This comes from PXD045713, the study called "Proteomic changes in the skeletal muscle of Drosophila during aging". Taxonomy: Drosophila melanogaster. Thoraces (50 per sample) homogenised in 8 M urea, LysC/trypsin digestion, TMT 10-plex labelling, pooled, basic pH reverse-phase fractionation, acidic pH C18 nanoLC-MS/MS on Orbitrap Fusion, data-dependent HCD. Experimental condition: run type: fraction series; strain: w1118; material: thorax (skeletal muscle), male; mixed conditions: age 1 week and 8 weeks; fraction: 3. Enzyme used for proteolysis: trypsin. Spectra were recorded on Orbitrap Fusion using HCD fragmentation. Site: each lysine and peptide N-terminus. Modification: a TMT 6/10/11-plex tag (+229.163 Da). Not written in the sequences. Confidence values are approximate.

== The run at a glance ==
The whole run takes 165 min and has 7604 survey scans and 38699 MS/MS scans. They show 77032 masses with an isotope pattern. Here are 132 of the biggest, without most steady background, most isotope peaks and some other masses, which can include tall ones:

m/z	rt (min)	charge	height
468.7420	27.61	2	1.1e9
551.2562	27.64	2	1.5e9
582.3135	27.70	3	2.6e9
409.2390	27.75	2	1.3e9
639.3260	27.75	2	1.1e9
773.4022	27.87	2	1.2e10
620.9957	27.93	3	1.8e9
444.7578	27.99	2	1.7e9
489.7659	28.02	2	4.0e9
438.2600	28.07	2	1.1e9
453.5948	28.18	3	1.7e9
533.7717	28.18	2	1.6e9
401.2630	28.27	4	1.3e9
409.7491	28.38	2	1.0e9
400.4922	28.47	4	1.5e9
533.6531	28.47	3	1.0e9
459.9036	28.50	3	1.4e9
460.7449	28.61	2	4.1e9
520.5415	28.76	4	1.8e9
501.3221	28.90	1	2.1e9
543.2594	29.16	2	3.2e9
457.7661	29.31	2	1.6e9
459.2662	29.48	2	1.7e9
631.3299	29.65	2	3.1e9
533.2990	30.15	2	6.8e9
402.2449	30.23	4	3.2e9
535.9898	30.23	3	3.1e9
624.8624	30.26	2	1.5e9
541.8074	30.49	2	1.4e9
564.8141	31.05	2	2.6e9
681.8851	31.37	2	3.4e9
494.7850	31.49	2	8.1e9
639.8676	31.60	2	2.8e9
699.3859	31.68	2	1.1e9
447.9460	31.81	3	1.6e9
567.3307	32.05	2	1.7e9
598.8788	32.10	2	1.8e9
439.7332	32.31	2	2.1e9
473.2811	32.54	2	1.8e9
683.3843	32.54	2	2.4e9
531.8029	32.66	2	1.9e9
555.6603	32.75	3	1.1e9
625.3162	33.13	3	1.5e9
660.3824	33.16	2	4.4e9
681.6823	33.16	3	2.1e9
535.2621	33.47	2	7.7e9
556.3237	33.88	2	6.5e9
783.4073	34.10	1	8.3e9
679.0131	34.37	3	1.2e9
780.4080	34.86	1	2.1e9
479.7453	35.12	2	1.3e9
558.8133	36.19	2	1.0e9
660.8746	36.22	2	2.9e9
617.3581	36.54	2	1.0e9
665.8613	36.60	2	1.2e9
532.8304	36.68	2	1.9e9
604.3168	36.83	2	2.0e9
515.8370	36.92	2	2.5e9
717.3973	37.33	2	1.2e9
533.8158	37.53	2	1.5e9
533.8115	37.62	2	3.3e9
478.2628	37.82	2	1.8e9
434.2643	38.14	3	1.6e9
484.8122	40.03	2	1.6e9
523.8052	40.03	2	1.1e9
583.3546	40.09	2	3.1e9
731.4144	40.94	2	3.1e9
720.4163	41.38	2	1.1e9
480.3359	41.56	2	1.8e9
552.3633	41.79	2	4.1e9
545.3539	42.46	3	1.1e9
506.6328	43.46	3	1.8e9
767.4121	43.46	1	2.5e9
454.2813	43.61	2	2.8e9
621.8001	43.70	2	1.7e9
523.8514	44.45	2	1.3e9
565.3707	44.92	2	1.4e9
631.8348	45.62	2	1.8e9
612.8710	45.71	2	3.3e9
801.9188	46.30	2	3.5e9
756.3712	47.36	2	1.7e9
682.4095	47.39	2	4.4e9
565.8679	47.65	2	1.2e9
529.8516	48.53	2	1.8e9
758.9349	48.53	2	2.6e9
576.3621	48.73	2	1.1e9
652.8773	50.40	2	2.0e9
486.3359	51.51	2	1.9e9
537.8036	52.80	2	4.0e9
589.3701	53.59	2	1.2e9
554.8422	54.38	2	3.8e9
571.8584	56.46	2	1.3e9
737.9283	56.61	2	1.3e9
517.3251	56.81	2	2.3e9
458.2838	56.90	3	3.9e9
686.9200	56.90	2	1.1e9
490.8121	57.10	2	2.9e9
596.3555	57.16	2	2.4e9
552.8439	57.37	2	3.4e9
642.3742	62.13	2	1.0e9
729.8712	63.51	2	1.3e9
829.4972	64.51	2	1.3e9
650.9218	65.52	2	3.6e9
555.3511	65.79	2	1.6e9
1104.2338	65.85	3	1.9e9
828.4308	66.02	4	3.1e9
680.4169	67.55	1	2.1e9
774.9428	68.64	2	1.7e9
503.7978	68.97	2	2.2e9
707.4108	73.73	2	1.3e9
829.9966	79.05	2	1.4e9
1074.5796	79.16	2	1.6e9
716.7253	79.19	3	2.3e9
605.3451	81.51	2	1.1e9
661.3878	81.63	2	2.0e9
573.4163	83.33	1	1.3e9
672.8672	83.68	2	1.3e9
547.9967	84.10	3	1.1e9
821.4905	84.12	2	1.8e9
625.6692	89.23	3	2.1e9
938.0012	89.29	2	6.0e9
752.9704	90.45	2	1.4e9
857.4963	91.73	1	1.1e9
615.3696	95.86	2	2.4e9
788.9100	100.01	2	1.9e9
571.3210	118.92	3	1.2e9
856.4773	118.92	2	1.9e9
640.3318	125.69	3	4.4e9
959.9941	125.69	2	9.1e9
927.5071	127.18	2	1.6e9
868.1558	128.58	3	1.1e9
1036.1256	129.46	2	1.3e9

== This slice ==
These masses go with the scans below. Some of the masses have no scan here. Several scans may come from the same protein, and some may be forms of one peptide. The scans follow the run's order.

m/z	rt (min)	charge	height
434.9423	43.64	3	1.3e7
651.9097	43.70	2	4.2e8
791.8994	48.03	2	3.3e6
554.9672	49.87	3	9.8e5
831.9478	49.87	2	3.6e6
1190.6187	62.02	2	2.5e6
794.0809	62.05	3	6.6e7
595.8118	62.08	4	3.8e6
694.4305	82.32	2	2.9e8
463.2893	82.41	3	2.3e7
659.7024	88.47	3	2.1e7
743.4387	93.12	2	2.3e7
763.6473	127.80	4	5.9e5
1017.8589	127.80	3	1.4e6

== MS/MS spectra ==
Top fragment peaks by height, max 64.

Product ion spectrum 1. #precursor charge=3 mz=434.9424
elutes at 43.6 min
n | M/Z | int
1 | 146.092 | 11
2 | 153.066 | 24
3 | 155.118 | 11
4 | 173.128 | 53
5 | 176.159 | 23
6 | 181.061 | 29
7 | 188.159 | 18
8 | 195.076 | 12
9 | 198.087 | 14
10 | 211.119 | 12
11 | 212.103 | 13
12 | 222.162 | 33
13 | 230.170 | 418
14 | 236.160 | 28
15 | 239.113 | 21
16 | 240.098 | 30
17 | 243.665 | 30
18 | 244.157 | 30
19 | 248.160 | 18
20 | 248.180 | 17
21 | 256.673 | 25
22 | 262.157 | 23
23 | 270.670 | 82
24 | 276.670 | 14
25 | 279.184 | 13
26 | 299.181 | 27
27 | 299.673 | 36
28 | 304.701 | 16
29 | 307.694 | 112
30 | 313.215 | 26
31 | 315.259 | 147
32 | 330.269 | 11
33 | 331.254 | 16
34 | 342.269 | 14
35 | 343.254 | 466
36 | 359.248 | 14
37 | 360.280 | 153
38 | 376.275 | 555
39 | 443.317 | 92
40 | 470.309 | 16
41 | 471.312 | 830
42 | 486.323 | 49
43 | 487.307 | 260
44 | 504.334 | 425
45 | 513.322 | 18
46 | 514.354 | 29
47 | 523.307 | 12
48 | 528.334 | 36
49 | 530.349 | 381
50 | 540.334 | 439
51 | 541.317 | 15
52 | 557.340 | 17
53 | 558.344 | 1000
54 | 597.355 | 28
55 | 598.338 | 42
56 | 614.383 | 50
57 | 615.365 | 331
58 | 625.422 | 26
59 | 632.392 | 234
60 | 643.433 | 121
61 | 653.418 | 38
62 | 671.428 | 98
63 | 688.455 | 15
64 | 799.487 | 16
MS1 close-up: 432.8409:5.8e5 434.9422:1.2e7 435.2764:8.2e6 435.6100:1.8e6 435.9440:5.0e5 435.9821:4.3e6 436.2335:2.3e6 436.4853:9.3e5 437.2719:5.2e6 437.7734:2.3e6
Top candidate: LQSIQQK
Match confidence: 99%
Annotated peaks:
| m/z | ion |
|---|---|
| 376.275 | y1 |
| 504.334 | y2 |
| 632.392 | y3 |
| 343.254 | b1 |
| 471.312 | b2 |
| 558.344 | b3 |
| 671.428 | b4 |
| 799.487 | b5 |
| 359.248 | y1-NH3 |
| 486.323 | y2-H2O |
| 487.307 | y2-NH3 |
| 244.157 | y2-NH3++ |
| 614.383 | y3-H2O |
| 615.365 | y3-NH3 |
| 540.334 | b3-H2O |
| 541.317 | b3-NH3 |
| 653.418 | b4-H2O |
| 315.259 | a1 |
| 443.317 | a2 |
| 530.349 | a3 |
| 643.433 | a4 |
| 230.170 | intact tag |

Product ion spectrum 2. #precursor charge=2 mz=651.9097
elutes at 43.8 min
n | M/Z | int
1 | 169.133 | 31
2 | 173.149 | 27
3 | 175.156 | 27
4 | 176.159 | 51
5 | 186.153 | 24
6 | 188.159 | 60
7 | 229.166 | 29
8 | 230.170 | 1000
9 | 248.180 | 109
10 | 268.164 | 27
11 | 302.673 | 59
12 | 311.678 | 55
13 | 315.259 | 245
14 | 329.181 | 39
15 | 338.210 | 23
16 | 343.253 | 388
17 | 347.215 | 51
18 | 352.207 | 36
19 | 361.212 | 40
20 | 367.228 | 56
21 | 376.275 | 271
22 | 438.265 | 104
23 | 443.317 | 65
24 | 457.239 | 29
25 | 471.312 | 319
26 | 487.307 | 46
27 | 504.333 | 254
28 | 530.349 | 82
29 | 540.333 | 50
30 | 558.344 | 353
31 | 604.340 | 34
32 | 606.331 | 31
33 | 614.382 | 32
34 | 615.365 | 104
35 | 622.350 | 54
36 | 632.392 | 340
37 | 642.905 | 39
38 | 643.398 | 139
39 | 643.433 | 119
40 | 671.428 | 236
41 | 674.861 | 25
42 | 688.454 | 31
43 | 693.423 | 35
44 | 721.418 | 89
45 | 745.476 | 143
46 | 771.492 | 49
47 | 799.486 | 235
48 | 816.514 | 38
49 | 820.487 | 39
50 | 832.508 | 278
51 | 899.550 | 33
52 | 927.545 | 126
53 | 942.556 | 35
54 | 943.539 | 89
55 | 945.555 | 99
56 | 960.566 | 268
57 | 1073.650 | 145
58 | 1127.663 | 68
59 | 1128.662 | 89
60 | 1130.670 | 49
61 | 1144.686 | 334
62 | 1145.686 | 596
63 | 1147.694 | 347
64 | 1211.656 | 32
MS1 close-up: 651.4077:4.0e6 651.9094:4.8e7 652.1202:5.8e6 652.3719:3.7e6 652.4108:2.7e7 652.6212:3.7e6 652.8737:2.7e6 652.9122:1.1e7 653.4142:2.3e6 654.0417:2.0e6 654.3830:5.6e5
Same neutral mass as scan 1, in a different charge state and at about the same time. The peaks in common include that scan's b1, b2, b3, b4, b5, y1, y2 and y3.
Top candidate: LQSIQQK
Match confidence: 99%
Annotated peaks:
| m/z | ion |
|---|---|
| 376.275 | y1 |
| 504.333 | y2 |
| 632.392 | y3 |
| 745.476 | y4 |
| 832.508 | y5 |
| 960.566 | y6 |
| 343.253 | b1 |
| 471.312 | b2 |
| 558.344 | b3 |
| 671.428 | b4 |
| 799.486 | b5 |
| 927.545 | b6 |
| 487.307 | y2-NH3 |
| 614.382 | y3-H2O |
| 615.365 | y3-NH3 |
| 942.556 | y6-H2O |
| 943.539 | y6-NH3 |
| 540.333 | b3-H2O |
| 315.259 | a1 |
| 443.317 | a2 |
| 530.349 | a3 |
| 643.433 | a4 |
| 771.492 | a5 |
| 899.550 | a6 |
| 642.905 | parent-H2O++ |
| 643.398 | parent-NH3++ |
| 329.181 | QSI internal |
| 457.239 | QSIQ internal |
| 230.170 | intact tag |

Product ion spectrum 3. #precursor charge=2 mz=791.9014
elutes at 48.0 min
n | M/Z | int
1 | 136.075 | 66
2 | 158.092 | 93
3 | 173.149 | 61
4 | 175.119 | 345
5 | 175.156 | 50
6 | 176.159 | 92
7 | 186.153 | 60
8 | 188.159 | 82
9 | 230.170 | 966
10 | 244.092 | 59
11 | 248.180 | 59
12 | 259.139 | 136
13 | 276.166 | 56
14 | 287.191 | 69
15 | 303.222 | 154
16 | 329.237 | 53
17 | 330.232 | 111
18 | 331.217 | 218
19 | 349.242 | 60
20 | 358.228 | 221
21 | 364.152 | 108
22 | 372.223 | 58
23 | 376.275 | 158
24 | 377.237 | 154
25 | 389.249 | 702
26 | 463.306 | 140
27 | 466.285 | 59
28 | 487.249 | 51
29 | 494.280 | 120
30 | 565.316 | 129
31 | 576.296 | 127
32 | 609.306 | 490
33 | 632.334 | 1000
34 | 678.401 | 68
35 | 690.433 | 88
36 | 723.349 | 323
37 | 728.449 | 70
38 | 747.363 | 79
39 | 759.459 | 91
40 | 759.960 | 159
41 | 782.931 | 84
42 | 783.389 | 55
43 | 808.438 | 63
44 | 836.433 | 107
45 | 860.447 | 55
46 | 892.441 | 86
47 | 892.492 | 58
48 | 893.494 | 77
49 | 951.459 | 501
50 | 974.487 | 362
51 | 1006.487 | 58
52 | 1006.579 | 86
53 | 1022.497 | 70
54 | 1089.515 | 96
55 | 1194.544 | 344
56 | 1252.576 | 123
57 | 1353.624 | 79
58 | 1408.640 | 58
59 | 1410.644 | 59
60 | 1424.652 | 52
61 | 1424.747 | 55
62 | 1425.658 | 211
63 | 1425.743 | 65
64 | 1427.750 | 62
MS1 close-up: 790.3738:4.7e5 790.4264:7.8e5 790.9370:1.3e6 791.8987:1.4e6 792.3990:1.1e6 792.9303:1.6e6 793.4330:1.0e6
Top candidate: TYDNLDAGDLTR
Match confidence: 99%
Annotated peaks:
| m/z | ion |
|---|---|
| 175.119 | y1 |
| 276.166 | y2 |
| 389.249 | y3 |
| 632.334 | y6 |
| 747.363 | y7 |
| 860.447 | y8 |
| 974.487 | y9 |
| 1089.515 | y10 |
| 1252.576 | y11 |
| 331.217 | b1 |
| 494.280 | b2 |
| 609.306 | b3 |
| 723.349 | b4 |
| 836.433 | b5 |
| 951.459 | b6 |
| 1022.497 | b7 |
| 1194.544 | b9 |
| 158.092 | y1-NH3 |
| 259.139 | y2-NH3 |
| 372.223 | y3-NH3 |
| 487.249 | y4-NH3 |
| 303.222 | a1 |
| 466.285 | a2 |
| 808.438 | a5 |
| 783.389 | parent-NH3++ |
| 244.092 | DAG internal |
| 136.075 | imm Y |
| 230.170 | intact tag |

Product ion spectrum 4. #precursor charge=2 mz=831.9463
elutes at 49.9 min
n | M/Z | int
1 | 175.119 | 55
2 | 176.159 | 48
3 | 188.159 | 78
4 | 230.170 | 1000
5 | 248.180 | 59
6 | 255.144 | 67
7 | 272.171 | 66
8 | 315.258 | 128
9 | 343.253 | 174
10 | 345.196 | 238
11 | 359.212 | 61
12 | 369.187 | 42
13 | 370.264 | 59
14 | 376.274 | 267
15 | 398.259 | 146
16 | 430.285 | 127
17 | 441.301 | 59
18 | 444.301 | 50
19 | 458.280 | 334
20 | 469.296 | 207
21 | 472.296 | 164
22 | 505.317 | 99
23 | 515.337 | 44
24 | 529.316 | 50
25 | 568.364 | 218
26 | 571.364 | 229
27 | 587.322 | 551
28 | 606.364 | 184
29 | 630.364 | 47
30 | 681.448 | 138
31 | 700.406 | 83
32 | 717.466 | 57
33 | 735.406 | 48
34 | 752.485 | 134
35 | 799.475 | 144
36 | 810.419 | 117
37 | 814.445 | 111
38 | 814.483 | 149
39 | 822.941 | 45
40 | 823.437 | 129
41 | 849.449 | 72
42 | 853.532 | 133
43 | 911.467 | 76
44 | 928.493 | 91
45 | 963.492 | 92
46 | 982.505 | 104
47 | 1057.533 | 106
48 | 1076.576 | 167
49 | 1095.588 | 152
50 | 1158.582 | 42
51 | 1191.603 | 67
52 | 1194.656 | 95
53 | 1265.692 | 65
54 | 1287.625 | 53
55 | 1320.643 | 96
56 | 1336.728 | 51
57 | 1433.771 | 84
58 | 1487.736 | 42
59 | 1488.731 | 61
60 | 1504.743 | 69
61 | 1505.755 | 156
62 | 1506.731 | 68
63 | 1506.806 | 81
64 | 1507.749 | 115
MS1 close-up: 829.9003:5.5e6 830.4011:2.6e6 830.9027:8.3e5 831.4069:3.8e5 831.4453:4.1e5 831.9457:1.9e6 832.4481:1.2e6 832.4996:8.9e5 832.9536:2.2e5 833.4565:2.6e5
Top candidate: LEDLNNETEK
Match confidence: 99%
Annotated peaks:
| m/z | ion |
|---|---|
| 376.274 | y1 |
| 505.317 | y2 |
| 606.364 | y3 |
| 735.406 | y4 |
| 849.449 | y5 |
| 963.492 | y6 |
| 1076.576 | y7 |
| 1191.603 | y8 |
| 1320.643 | y9 |
| 343.253 | b1 |
| 472.296 | b2 |
| 587.322 | b3 |
| 700.406 | b4 |
| 814.445 | b5 |
| 928.493 | b6 |
| 1057.533 | b7 |
| 1158.582 | b8 |
| 1287.625 | b9 |
| 911.467 | b6-NH3 |
| 315.258 | a1 |
| 444.301 | a2 |
| 822.941 | parent-H2O++ |
| 823.437 | parent-NH3++ |
| 230.170 | intact tag |

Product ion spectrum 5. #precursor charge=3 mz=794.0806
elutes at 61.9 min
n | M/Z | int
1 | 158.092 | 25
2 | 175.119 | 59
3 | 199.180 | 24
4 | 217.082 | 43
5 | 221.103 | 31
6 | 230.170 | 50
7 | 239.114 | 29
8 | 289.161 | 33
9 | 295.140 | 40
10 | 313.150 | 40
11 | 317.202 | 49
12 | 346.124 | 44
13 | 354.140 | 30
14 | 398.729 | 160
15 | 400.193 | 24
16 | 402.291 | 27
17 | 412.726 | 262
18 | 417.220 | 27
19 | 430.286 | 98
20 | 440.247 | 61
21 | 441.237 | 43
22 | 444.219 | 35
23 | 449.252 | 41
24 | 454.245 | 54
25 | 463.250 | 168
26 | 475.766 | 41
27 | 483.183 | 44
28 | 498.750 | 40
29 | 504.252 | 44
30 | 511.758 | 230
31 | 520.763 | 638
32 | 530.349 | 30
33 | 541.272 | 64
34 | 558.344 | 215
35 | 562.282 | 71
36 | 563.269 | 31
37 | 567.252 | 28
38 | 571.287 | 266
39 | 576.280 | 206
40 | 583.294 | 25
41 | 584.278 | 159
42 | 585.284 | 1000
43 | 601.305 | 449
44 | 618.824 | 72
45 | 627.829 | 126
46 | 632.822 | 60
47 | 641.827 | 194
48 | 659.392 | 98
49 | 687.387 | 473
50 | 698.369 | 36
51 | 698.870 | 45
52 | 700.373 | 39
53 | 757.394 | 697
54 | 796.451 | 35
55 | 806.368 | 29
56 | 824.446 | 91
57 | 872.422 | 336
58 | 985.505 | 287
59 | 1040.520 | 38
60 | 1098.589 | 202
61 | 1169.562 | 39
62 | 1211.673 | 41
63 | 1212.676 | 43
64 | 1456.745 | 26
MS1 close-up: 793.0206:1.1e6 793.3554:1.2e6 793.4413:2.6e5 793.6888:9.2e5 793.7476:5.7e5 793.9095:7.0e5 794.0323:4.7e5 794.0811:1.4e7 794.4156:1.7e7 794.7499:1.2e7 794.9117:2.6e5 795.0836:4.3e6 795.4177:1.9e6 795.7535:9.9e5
Top candidate: SIQEHTDEILIDGVPSQGGR
Match confidence: 99%
Annotated peaks:
| m/z | ion |
|---|---|
| 175.119 | y1 |
| 289.161 | y3 |
| 417.220 | y4 |
| 504.252 | y5 |
| 601.305 | y6 |
| 700.373 | y7 |
| 757.394 | y8 |
| 872.422 | y9 |
| 985.505 | y10 |
| 1098.589 | y11 |
| 1211.673 | y12 |
| 317.202 | b1 |
| 430.286 | b2 |
| 558.344 | b3 |
| 687.387 | b4 |
| 824.446 | b5 |
| 412.726 | b5++ |
| 463.250 | b6++ |
| 1040.520 | b7 |
| 520.763 | b7++ |
| 1169.562 | b8 |
| 585.284 | b8++ |
| 641.827 | b9++ |
| 698.369 | b10++ |
| 158.092 | y1-NH3 |
| 400.193 | y4-NH3 |
| 583.294 | y6-H2O |
| 584.278 | y6-NH3 |
| 454.245 | b6-H2O++ |
| 511.758 | b7-H2O++ |
| 576.280 | b8-H2O++ |
| 632.822 | b9-H2O++ |
| 402.291 | a2 |
| 530.349 | a3 |
| 659.392 | a4 |
| 796.451 | a5 |
| 217.082 | TD internal |
| 221.103 | HT-H2O internal |
| 239.114 | HT internal |
| 295.140 | PSQ-H2O internal |
| 313.150 | PSQ internal |
| 346.124 | TDE internal |
| 354.140 | HTD internal |
| 483.183 | EHTD internal |
| 230.170 | intact tag |
| 698.870 | b10++ M+1 |
| 1212.676 | y12 M+1 |

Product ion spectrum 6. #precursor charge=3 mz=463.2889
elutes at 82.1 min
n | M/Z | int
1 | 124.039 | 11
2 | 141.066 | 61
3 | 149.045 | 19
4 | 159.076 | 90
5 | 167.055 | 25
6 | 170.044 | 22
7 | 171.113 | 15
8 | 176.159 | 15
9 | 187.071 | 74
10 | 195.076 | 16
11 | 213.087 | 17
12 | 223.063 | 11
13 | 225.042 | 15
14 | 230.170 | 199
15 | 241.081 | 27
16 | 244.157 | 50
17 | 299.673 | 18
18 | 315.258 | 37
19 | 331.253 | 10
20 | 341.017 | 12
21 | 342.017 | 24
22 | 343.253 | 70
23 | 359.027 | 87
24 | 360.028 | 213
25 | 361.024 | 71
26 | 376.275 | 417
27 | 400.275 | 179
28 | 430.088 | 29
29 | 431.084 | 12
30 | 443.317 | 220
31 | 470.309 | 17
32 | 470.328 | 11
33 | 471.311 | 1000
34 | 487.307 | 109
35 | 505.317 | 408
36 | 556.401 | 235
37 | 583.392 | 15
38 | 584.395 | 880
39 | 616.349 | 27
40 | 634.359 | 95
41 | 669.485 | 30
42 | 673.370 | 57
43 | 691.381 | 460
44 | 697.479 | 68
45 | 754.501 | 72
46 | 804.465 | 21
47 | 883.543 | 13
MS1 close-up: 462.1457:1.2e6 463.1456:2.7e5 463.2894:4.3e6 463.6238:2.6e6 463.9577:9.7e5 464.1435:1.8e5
Top candidate: LGALIGEEK
Match confidence: 99%
Annotated peaks:
| m/z | ion |
|---|---|
| 376.275 | y1 |
| 505.317 | y2 |
| 634.359 | y3 |
| 691.381 | y4 |
| 804.465 | y5 |
| 343.253 | b1 |
| 400.275 | b2 |
| 471.311 | b3 |
| 584.395 | b4 |
| 697.479 | b5 |
| 754.501 | b6 |
| 883.543 | b7 |
| 487.307 | y2-H2O |
| 244.157 | y2-H2O++ |
| 616.349 | y3-H2O |
| 673.370 | y4-H2O |
| 315.258 | a1 |
| 443.317 | a3 |
| 556.401 | a4 |
| 669.485 | a5 |
| 159.076 | GE-CO internal |
| 171.113 | IG internal |
| 187.071 | GE internal |
| 230.170 | intact tag |

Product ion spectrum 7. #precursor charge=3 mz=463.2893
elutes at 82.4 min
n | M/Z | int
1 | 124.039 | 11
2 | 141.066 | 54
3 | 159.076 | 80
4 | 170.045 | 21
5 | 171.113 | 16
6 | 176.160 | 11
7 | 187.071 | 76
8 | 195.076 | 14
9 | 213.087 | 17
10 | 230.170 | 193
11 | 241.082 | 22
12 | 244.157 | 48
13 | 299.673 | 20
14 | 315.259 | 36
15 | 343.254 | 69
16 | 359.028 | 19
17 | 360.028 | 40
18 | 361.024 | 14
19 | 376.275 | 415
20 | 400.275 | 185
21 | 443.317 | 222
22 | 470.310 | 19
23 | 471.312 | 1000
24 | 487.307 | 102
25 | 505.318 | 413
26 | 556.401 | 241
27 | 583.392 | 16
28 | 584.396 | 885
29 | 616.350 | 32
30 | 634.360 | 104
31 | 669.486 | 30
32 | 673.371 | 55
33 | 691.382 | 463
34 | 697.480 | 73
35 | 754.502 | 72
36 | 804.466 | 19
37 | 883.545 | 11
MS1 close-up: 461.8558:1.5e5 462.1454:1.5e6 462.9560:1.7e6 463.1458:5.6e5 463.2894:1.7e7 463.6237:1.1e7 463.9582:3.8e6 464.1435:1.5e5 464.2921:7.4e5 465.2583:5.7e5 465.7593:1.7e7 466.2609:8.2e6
The same precursor as scan 6 and at about the same time. Shared peaks include that scan's b5, b6, b7, y1, y2, y3, y4 and y5.
Top candidate: LGALIGEEK
Match confidence: 99%
Annotated peaks:
| m/z | ion |
|---|---|
| 376.275 | y1 |
| 505.318 | y2 |
| 634.360 | y3 |
| 691.382 | y4 |
| 804.466 | y5 |
| 343.254 | b1 |
| 400.275 | b2 |
| 471.312 | b3 |
| 584.396 | b4 |
| 697.480 | b5 |
| 754.502 | b6 |
| 883.545 | b7 |
| 487.307 | y2-H2O |
| 244.157 | y2-H2O++ |
| 616.350 | y3-H2O |
| 673.371 | y4-H2O |
| 315.259 | a1 |
| 443.317 | a3 |
| 556.401 | a4 |
| 669.486 | a5 |
| 159.076 | GE-CO internal |
| 171.113 | IG internal |
| 187.071 | GE internal |
| 230.170 | intact tag |

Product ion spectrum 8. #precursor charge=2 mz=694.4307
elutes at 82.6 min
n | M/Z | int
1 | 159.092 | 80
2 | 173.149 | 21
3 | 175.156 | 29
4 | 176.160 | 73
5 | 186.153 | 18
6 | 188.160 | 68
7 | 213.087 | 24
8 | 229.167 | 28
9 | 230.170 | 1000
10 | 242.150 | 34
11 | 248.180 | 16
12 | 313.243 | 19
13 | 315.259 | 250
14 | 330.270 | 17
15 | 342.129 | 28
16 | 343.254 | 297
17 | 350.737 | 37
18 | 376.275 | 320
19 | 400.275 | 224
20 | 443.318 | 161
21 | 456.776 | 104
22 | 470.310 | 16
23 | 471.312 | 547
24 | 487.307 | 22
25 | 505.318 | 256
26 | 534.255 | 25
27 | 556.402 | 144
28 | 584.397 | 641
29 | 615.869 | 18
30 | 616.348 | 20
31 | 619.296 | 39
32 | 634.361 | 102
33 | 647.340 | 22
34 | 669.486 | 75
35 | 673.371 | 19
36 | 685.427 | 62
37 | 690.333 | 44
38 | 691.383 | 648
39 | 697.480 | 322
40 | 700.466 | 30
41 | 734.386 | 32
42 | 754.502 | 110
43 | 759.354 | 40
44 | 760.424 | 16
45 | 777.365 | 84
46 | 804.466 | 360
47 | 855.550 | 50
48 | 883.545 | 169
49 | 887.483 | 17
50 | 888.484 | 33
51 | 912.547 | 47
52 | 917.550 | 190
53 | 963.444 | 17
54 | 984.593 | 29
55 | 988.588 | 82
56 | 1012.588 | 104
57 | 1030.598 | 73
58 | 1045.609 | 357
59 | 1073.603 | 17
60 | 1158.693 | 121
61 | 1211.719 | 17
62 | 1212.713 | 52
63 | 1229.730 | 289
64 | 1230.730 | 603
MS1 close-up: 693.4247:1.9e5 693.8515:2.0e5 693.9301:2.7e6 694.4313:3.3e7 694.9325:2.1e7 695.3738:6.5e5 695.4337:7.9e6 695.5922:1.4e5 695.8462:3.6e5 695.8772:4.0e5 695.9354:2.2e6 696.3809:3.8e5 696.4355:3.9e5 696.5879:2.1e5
Same neutral mass as scan 7, in a different charge state and at about the same time. Shared peaks include that scan's b5, b6, b7, y1, y2, y3, y4 and y5.
Top candidate: LGALIGEEK
Match confidence: 99%
Annotated peaks:
| m/z | ion |
|---|---|
| 376.275 | y1 |
| 505.318 | y2 |
| 634.361 | y3 |
| 691.383 | y4 |
| 804.466 | y5 |
| 917.550 | y6 |
| 988.588 | y7 |
| 1045.609 | y8 |
| 343.254 | b1 |
| 400.275 | b2 |
| 471.312 | b3 |
| 584.397 | b4 |
| 697.480 | b5 |
| 754.502 | b6 |
| 883.545 | b7 |
| 1012.588 | b8 |
| 487.307 | y2-H2O |
| 616.348 | y3-H2O |
| 673.371 | y4-H2O |
| 315.259 | a1 |
| 443.318 | a3 |
| 556.402 | a4 |
| 669.486 | a5 |
| 855.550 | a7 |
| 984.593 | a8 |
| 685.427 | parent-H2O++ |
| 242.150 | GAL internal |
| 230.170 | intact tag |

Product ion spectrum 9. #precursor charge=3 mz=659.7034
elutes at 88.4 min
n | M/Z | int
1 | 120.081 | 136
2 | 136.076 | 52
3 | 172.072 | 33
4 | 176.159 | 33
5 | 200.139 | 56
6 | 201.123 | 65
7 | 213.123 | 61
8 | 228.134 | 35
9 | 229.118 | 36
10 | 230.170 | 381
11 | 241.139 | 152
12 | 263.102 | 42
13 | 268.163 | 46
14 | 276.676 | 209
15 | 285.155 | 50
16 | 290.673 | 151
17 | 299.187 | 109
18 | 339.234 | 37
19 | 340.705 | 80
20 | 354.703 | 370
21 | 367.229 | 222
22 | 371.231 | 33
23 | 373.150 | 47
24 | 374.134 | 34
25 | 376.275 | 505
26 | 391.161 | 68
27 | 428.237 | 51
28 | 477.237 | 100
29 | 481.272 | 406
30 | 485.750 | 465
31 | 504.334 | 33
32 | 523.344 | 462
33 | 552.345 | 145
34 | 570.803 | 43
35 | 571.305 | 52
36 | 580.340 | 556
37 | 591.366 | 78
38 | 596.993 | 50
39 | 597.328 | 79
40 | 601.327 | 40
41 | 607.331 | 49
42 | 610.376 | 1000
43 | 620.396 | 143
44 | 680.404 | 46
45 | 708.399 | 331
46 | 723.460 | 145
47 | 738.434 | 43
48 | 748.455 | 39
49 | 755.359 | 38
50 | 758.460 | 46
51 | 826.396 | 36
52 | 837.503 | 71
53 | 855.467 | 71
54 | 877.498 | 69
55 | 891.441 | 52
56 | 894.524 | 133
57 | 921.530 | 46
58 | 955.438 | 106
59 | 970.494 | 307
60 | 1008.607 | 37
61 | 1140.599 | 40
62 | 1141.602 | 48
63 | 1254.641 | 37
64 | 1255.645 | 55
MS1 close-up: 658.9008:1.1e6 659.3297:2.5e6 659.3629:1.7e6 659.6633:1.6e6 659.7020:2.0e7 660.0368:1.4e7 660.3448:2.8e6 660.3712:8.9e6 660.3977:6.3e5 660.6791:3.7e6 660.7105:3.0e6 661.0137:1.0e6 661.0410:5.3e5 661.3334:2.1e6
Top candidate: HNVQFDLGNISFK
Match confidence: 99%
Annotated peaks:
| m/z | ion |
|---|---|
| 376.275 | y1 |
| 523.344 | y2 |
| 610.376 | y3 |
| 723.460 | y4 |
| 837.503 | y5 |
| 894.524 | y6 |
| 367.229 | b1 |
| 481.272 | b2 |
| 241.139 | b2++ |
| 580.340 | b3 |
| 290.673 | b3++ |
| 708.399 | b4 |
| 354.703 | b4++ |
| 855.467 | b5 |
| 428.237 | b5++ |
| 970.494 | b6 |
| 485.750 | b6++ |
| 1140.599 | b8 |
| 570.803 | b8++ |
| 1254.641 | b9 |
| 877.498 | y6-NH3 |
| 477.237 | b6-NH3++ |
| 339.234 | a1 |
| 552.345 | a3 |
| 680.404 | a4 |
| 172.072 | GN internal |
| 200.139 | VQ-CO internal |
| 201.123 | IS internal |
| 228.134 | VQ internal |
| 229.118 | DL internal |
| 263.102 | FD internal |
| 285.155 | LGN internal |
| 391.161 | QFD internal |
| 120.081 | imm F |
| 230.170 | intact tag |
| 571.305 | b8++ M+1 |
| 1141.602 | b8 M+1 |
| 1255.645 | b9 M+1 |

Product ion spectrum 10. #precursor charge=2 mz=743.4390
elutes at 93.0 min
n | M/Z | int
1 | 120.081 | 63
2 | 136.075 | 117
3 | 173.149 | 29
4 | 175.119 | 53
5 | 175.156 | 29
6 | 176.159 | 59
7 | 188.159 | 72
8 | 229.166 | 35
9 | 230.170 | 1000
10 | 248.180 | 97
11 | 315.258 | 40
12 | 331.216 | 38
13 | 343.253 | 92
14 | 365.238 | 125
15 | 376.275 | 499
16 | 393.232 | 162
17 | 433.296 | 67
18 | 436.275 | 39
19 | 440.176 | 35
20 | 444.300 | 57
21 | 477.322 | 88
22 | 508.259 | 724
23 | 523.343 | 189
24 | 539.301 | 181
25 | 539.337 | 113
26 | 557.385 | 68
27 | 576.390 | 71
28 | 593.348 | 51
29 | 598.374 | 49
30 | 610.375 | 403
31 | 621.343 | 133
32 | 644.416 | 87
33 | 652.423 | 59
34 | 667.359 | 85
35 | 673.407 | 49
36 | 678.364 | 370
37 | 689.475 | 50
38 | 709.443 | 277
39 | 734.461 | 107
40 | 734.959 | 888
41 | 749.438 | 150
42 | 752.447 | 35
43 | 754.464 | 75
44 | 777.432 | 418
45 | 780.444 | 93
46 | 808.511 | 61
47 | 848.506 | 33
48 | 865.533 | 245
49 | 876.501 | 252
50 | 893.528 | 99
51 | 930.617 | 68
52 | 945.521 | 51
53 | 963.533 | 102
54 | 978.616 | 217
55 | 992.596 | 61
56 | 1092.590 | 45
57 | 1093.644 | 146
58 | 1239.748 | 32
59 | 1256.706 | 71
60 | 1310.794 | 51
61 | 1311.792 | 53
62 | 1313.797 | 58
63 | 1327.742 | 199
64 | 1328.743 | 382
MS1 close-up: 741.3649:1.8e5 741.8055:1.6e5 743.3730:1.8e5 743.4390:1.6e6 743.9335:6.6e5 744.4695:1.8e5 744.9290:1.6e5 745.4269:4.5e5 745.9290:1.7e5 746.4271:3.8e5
Top candidate: YDLGVVSFK
Match confidence: 99%
Annotated peaks:
| m/z | ion |
|---|---|
| 376.275 | y1 |
| 523.343 | y2 |
| 610.375 | y3 |
| 709.443 | y4 |
| 808.511 | y5 |
| 865.533 | y6 |
| 978.616 | y7 |
| 1093.644 | y8 |
| 393.232 | b1 |
| 508.259 | b2 |
| 621.343 | b3 |
| 678.364 | b4 |
| 777.432 | b5 |
| 876.501 | b6 |
| 963.533 | b7 |
| 848.506 | y6-NH3 |
| 945.521 | b7-H2O |
| 1092.590 | b8-H2O |
| 365.238 | a1 |
| 593.348 | a3 |
| 749.438 | a5 |
| 120.081 | imm F |
| 136.075 | imm Y |
| 230.170 | intact tag |

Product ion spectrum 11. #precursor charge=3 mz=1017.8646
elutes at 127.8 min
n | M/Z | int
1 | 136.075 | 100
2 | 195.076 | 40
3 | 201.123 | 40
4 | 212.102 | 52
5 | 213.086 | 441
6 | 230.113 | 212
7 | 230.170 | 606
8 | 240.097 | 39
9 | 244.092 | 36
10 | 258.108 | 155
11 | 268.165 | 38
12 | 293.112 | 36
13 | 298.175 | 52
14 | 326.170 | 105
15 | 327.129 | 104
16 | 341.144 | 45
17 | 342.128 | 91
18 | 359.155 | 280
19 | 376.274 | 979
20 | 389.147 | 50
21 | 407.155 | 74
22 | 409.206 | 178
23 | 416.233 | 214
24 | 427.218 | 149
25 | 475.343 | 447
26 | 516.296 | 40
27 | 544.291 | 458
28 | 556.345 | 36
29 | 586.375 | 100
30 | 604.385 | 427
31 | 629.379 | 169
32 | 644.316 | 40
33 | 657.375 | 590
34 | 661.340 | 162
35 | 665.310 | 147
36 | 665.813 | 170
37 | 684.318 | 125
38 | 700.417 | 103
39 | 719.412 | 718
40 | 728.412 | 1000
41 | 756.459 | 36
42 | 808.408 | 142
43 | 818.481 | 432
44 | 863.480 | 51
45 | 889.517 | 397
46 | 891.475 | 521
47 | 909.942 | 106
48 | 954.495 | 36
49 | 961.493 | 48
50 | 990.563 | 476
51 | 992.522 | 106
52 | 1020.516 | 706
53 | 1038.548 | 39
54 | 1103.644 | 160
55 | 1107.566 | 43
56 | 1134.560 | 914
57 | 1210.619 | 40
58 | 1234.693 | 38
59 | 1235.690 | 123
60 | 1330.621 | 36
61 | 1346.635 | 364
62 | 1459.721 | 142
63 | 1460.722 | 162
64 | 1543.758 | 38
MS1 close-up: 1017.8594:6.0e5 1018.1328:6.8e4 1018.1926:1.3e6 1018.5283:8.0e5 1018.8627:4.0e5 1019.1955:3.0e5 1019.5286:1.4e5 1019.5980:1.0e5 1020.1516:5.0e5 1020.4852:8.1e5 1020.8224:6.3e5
Top candidate: GEQIAYENPDITQEMLTAVDEVK
Match confidence: 90%
Annotated peaks:
| m/z | ion |
|---|---|
| 376.274 | y1 |
| 475.343 | y2 |
| 604.385 | y3 |
| 719.412 | y4 |
| 818.481 | y5 |
| 889.517 | y6 |
| 990.563 | y7 |
| 1103.644 | y8 |
| 1234.693 | y9 |
| 416.233 | b2 |
| 544.291 | b3 |
| 657.375 | b4 |
| 728.412 | b5 |
| 891.475 | b6 |
| 1020.516 | b7 |
| 1134.560 | b8 |
| 1346.635 | b10 |
| 1459.721 | b11 |
| 586.375 | y3-H2O |
| 516.296 | a3 |
| 629.379 | a4 |
| 700.417 | a5 |
| 863.480 | a6 |
| 992.522 | a7 |
| 212.102 | NP internal |
| 213.086 | PD internal |
| 230.113 | TQ internal |
| 240.097 | EQ-H2O internal |
| 244.092 | EN internal |
| 258.108 | EQ internal |
| 293.112 | YE internal |
| 326.170 | PDI internal |
| 327.129 | NPD internal |
| 341.144 | ENP internal |
| 359.155 | TQE internal |
| 389.147 | QEM internal |
| 407.155 | YEN internal |
| 427.218 | PDIT internal |
| 684.318 | PDITQE internal |
| 136.075 | imm Y |
| 230.170 | intact tag |
| 1460.722 | b11 M+1 |

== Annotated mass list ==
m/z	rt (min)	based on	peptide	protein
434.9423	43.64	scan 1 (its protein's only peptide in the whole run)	LQSIQQK	Arc42 (rests on one peptide)
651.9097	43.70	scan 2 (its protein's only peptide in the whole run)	LQSIQQK	Arc42 (rests on one peptide)
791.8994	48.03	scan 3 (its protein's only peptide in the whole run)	TYDNLDAGDLTR	Pgant4 (rests on one peptide)
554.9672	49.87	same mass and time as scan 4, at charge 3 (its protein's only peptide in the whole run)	LEDLNNETEK	Golgin84 (rests on one peptide)
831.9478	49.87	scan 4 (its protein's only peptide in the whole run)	LEDLNNETEK	Golgin84 (rests on one peptide)
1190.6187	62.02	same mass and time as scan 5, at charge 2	SIQEHTDEILIDGVPSQGGR	TotC
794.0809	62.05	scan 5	SIQEHTDEILIDGVPSQGGR	TotC
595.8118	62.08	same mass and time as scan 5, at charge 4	SIQEHTDEILIDGVPSQGGR	TotC
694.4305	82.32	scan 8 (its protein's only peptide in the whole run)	LGALIGEEK	Obp56a (rests on one peptide)
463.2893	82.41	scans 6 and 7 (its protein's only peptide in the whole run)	LGALIGEEK	Obp56a (rests on one peptide)
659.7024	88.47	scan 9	HNVQFDLGNISFK	Cathepsin propeptide inhibitor domain-containing protein (A1Z9I0)
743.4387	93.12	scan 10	YDLGVVSFK	Cathepsin propeptide inhibitor domain-containing protein (A1Z9I0)
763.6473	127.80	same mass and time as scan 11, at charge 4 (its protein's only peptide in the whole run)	GEQIAYENPDITQEMLTAVDEVK	alpha-Cat (rests on one peptide)
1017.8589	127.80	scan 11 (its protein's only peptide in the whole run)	GEQIAYENPDITQEMLTAVDEVK	alpha-Cat (rests on one peptide)

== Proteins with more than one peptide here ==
- Scans 9 and 10: 2 peptides of Cathepsin propeptide inhibitor domain-containing protein (Dmel\CG6357, A1Z9I0). These scans cover residues 110-118 and 286-298 of its 439 residues.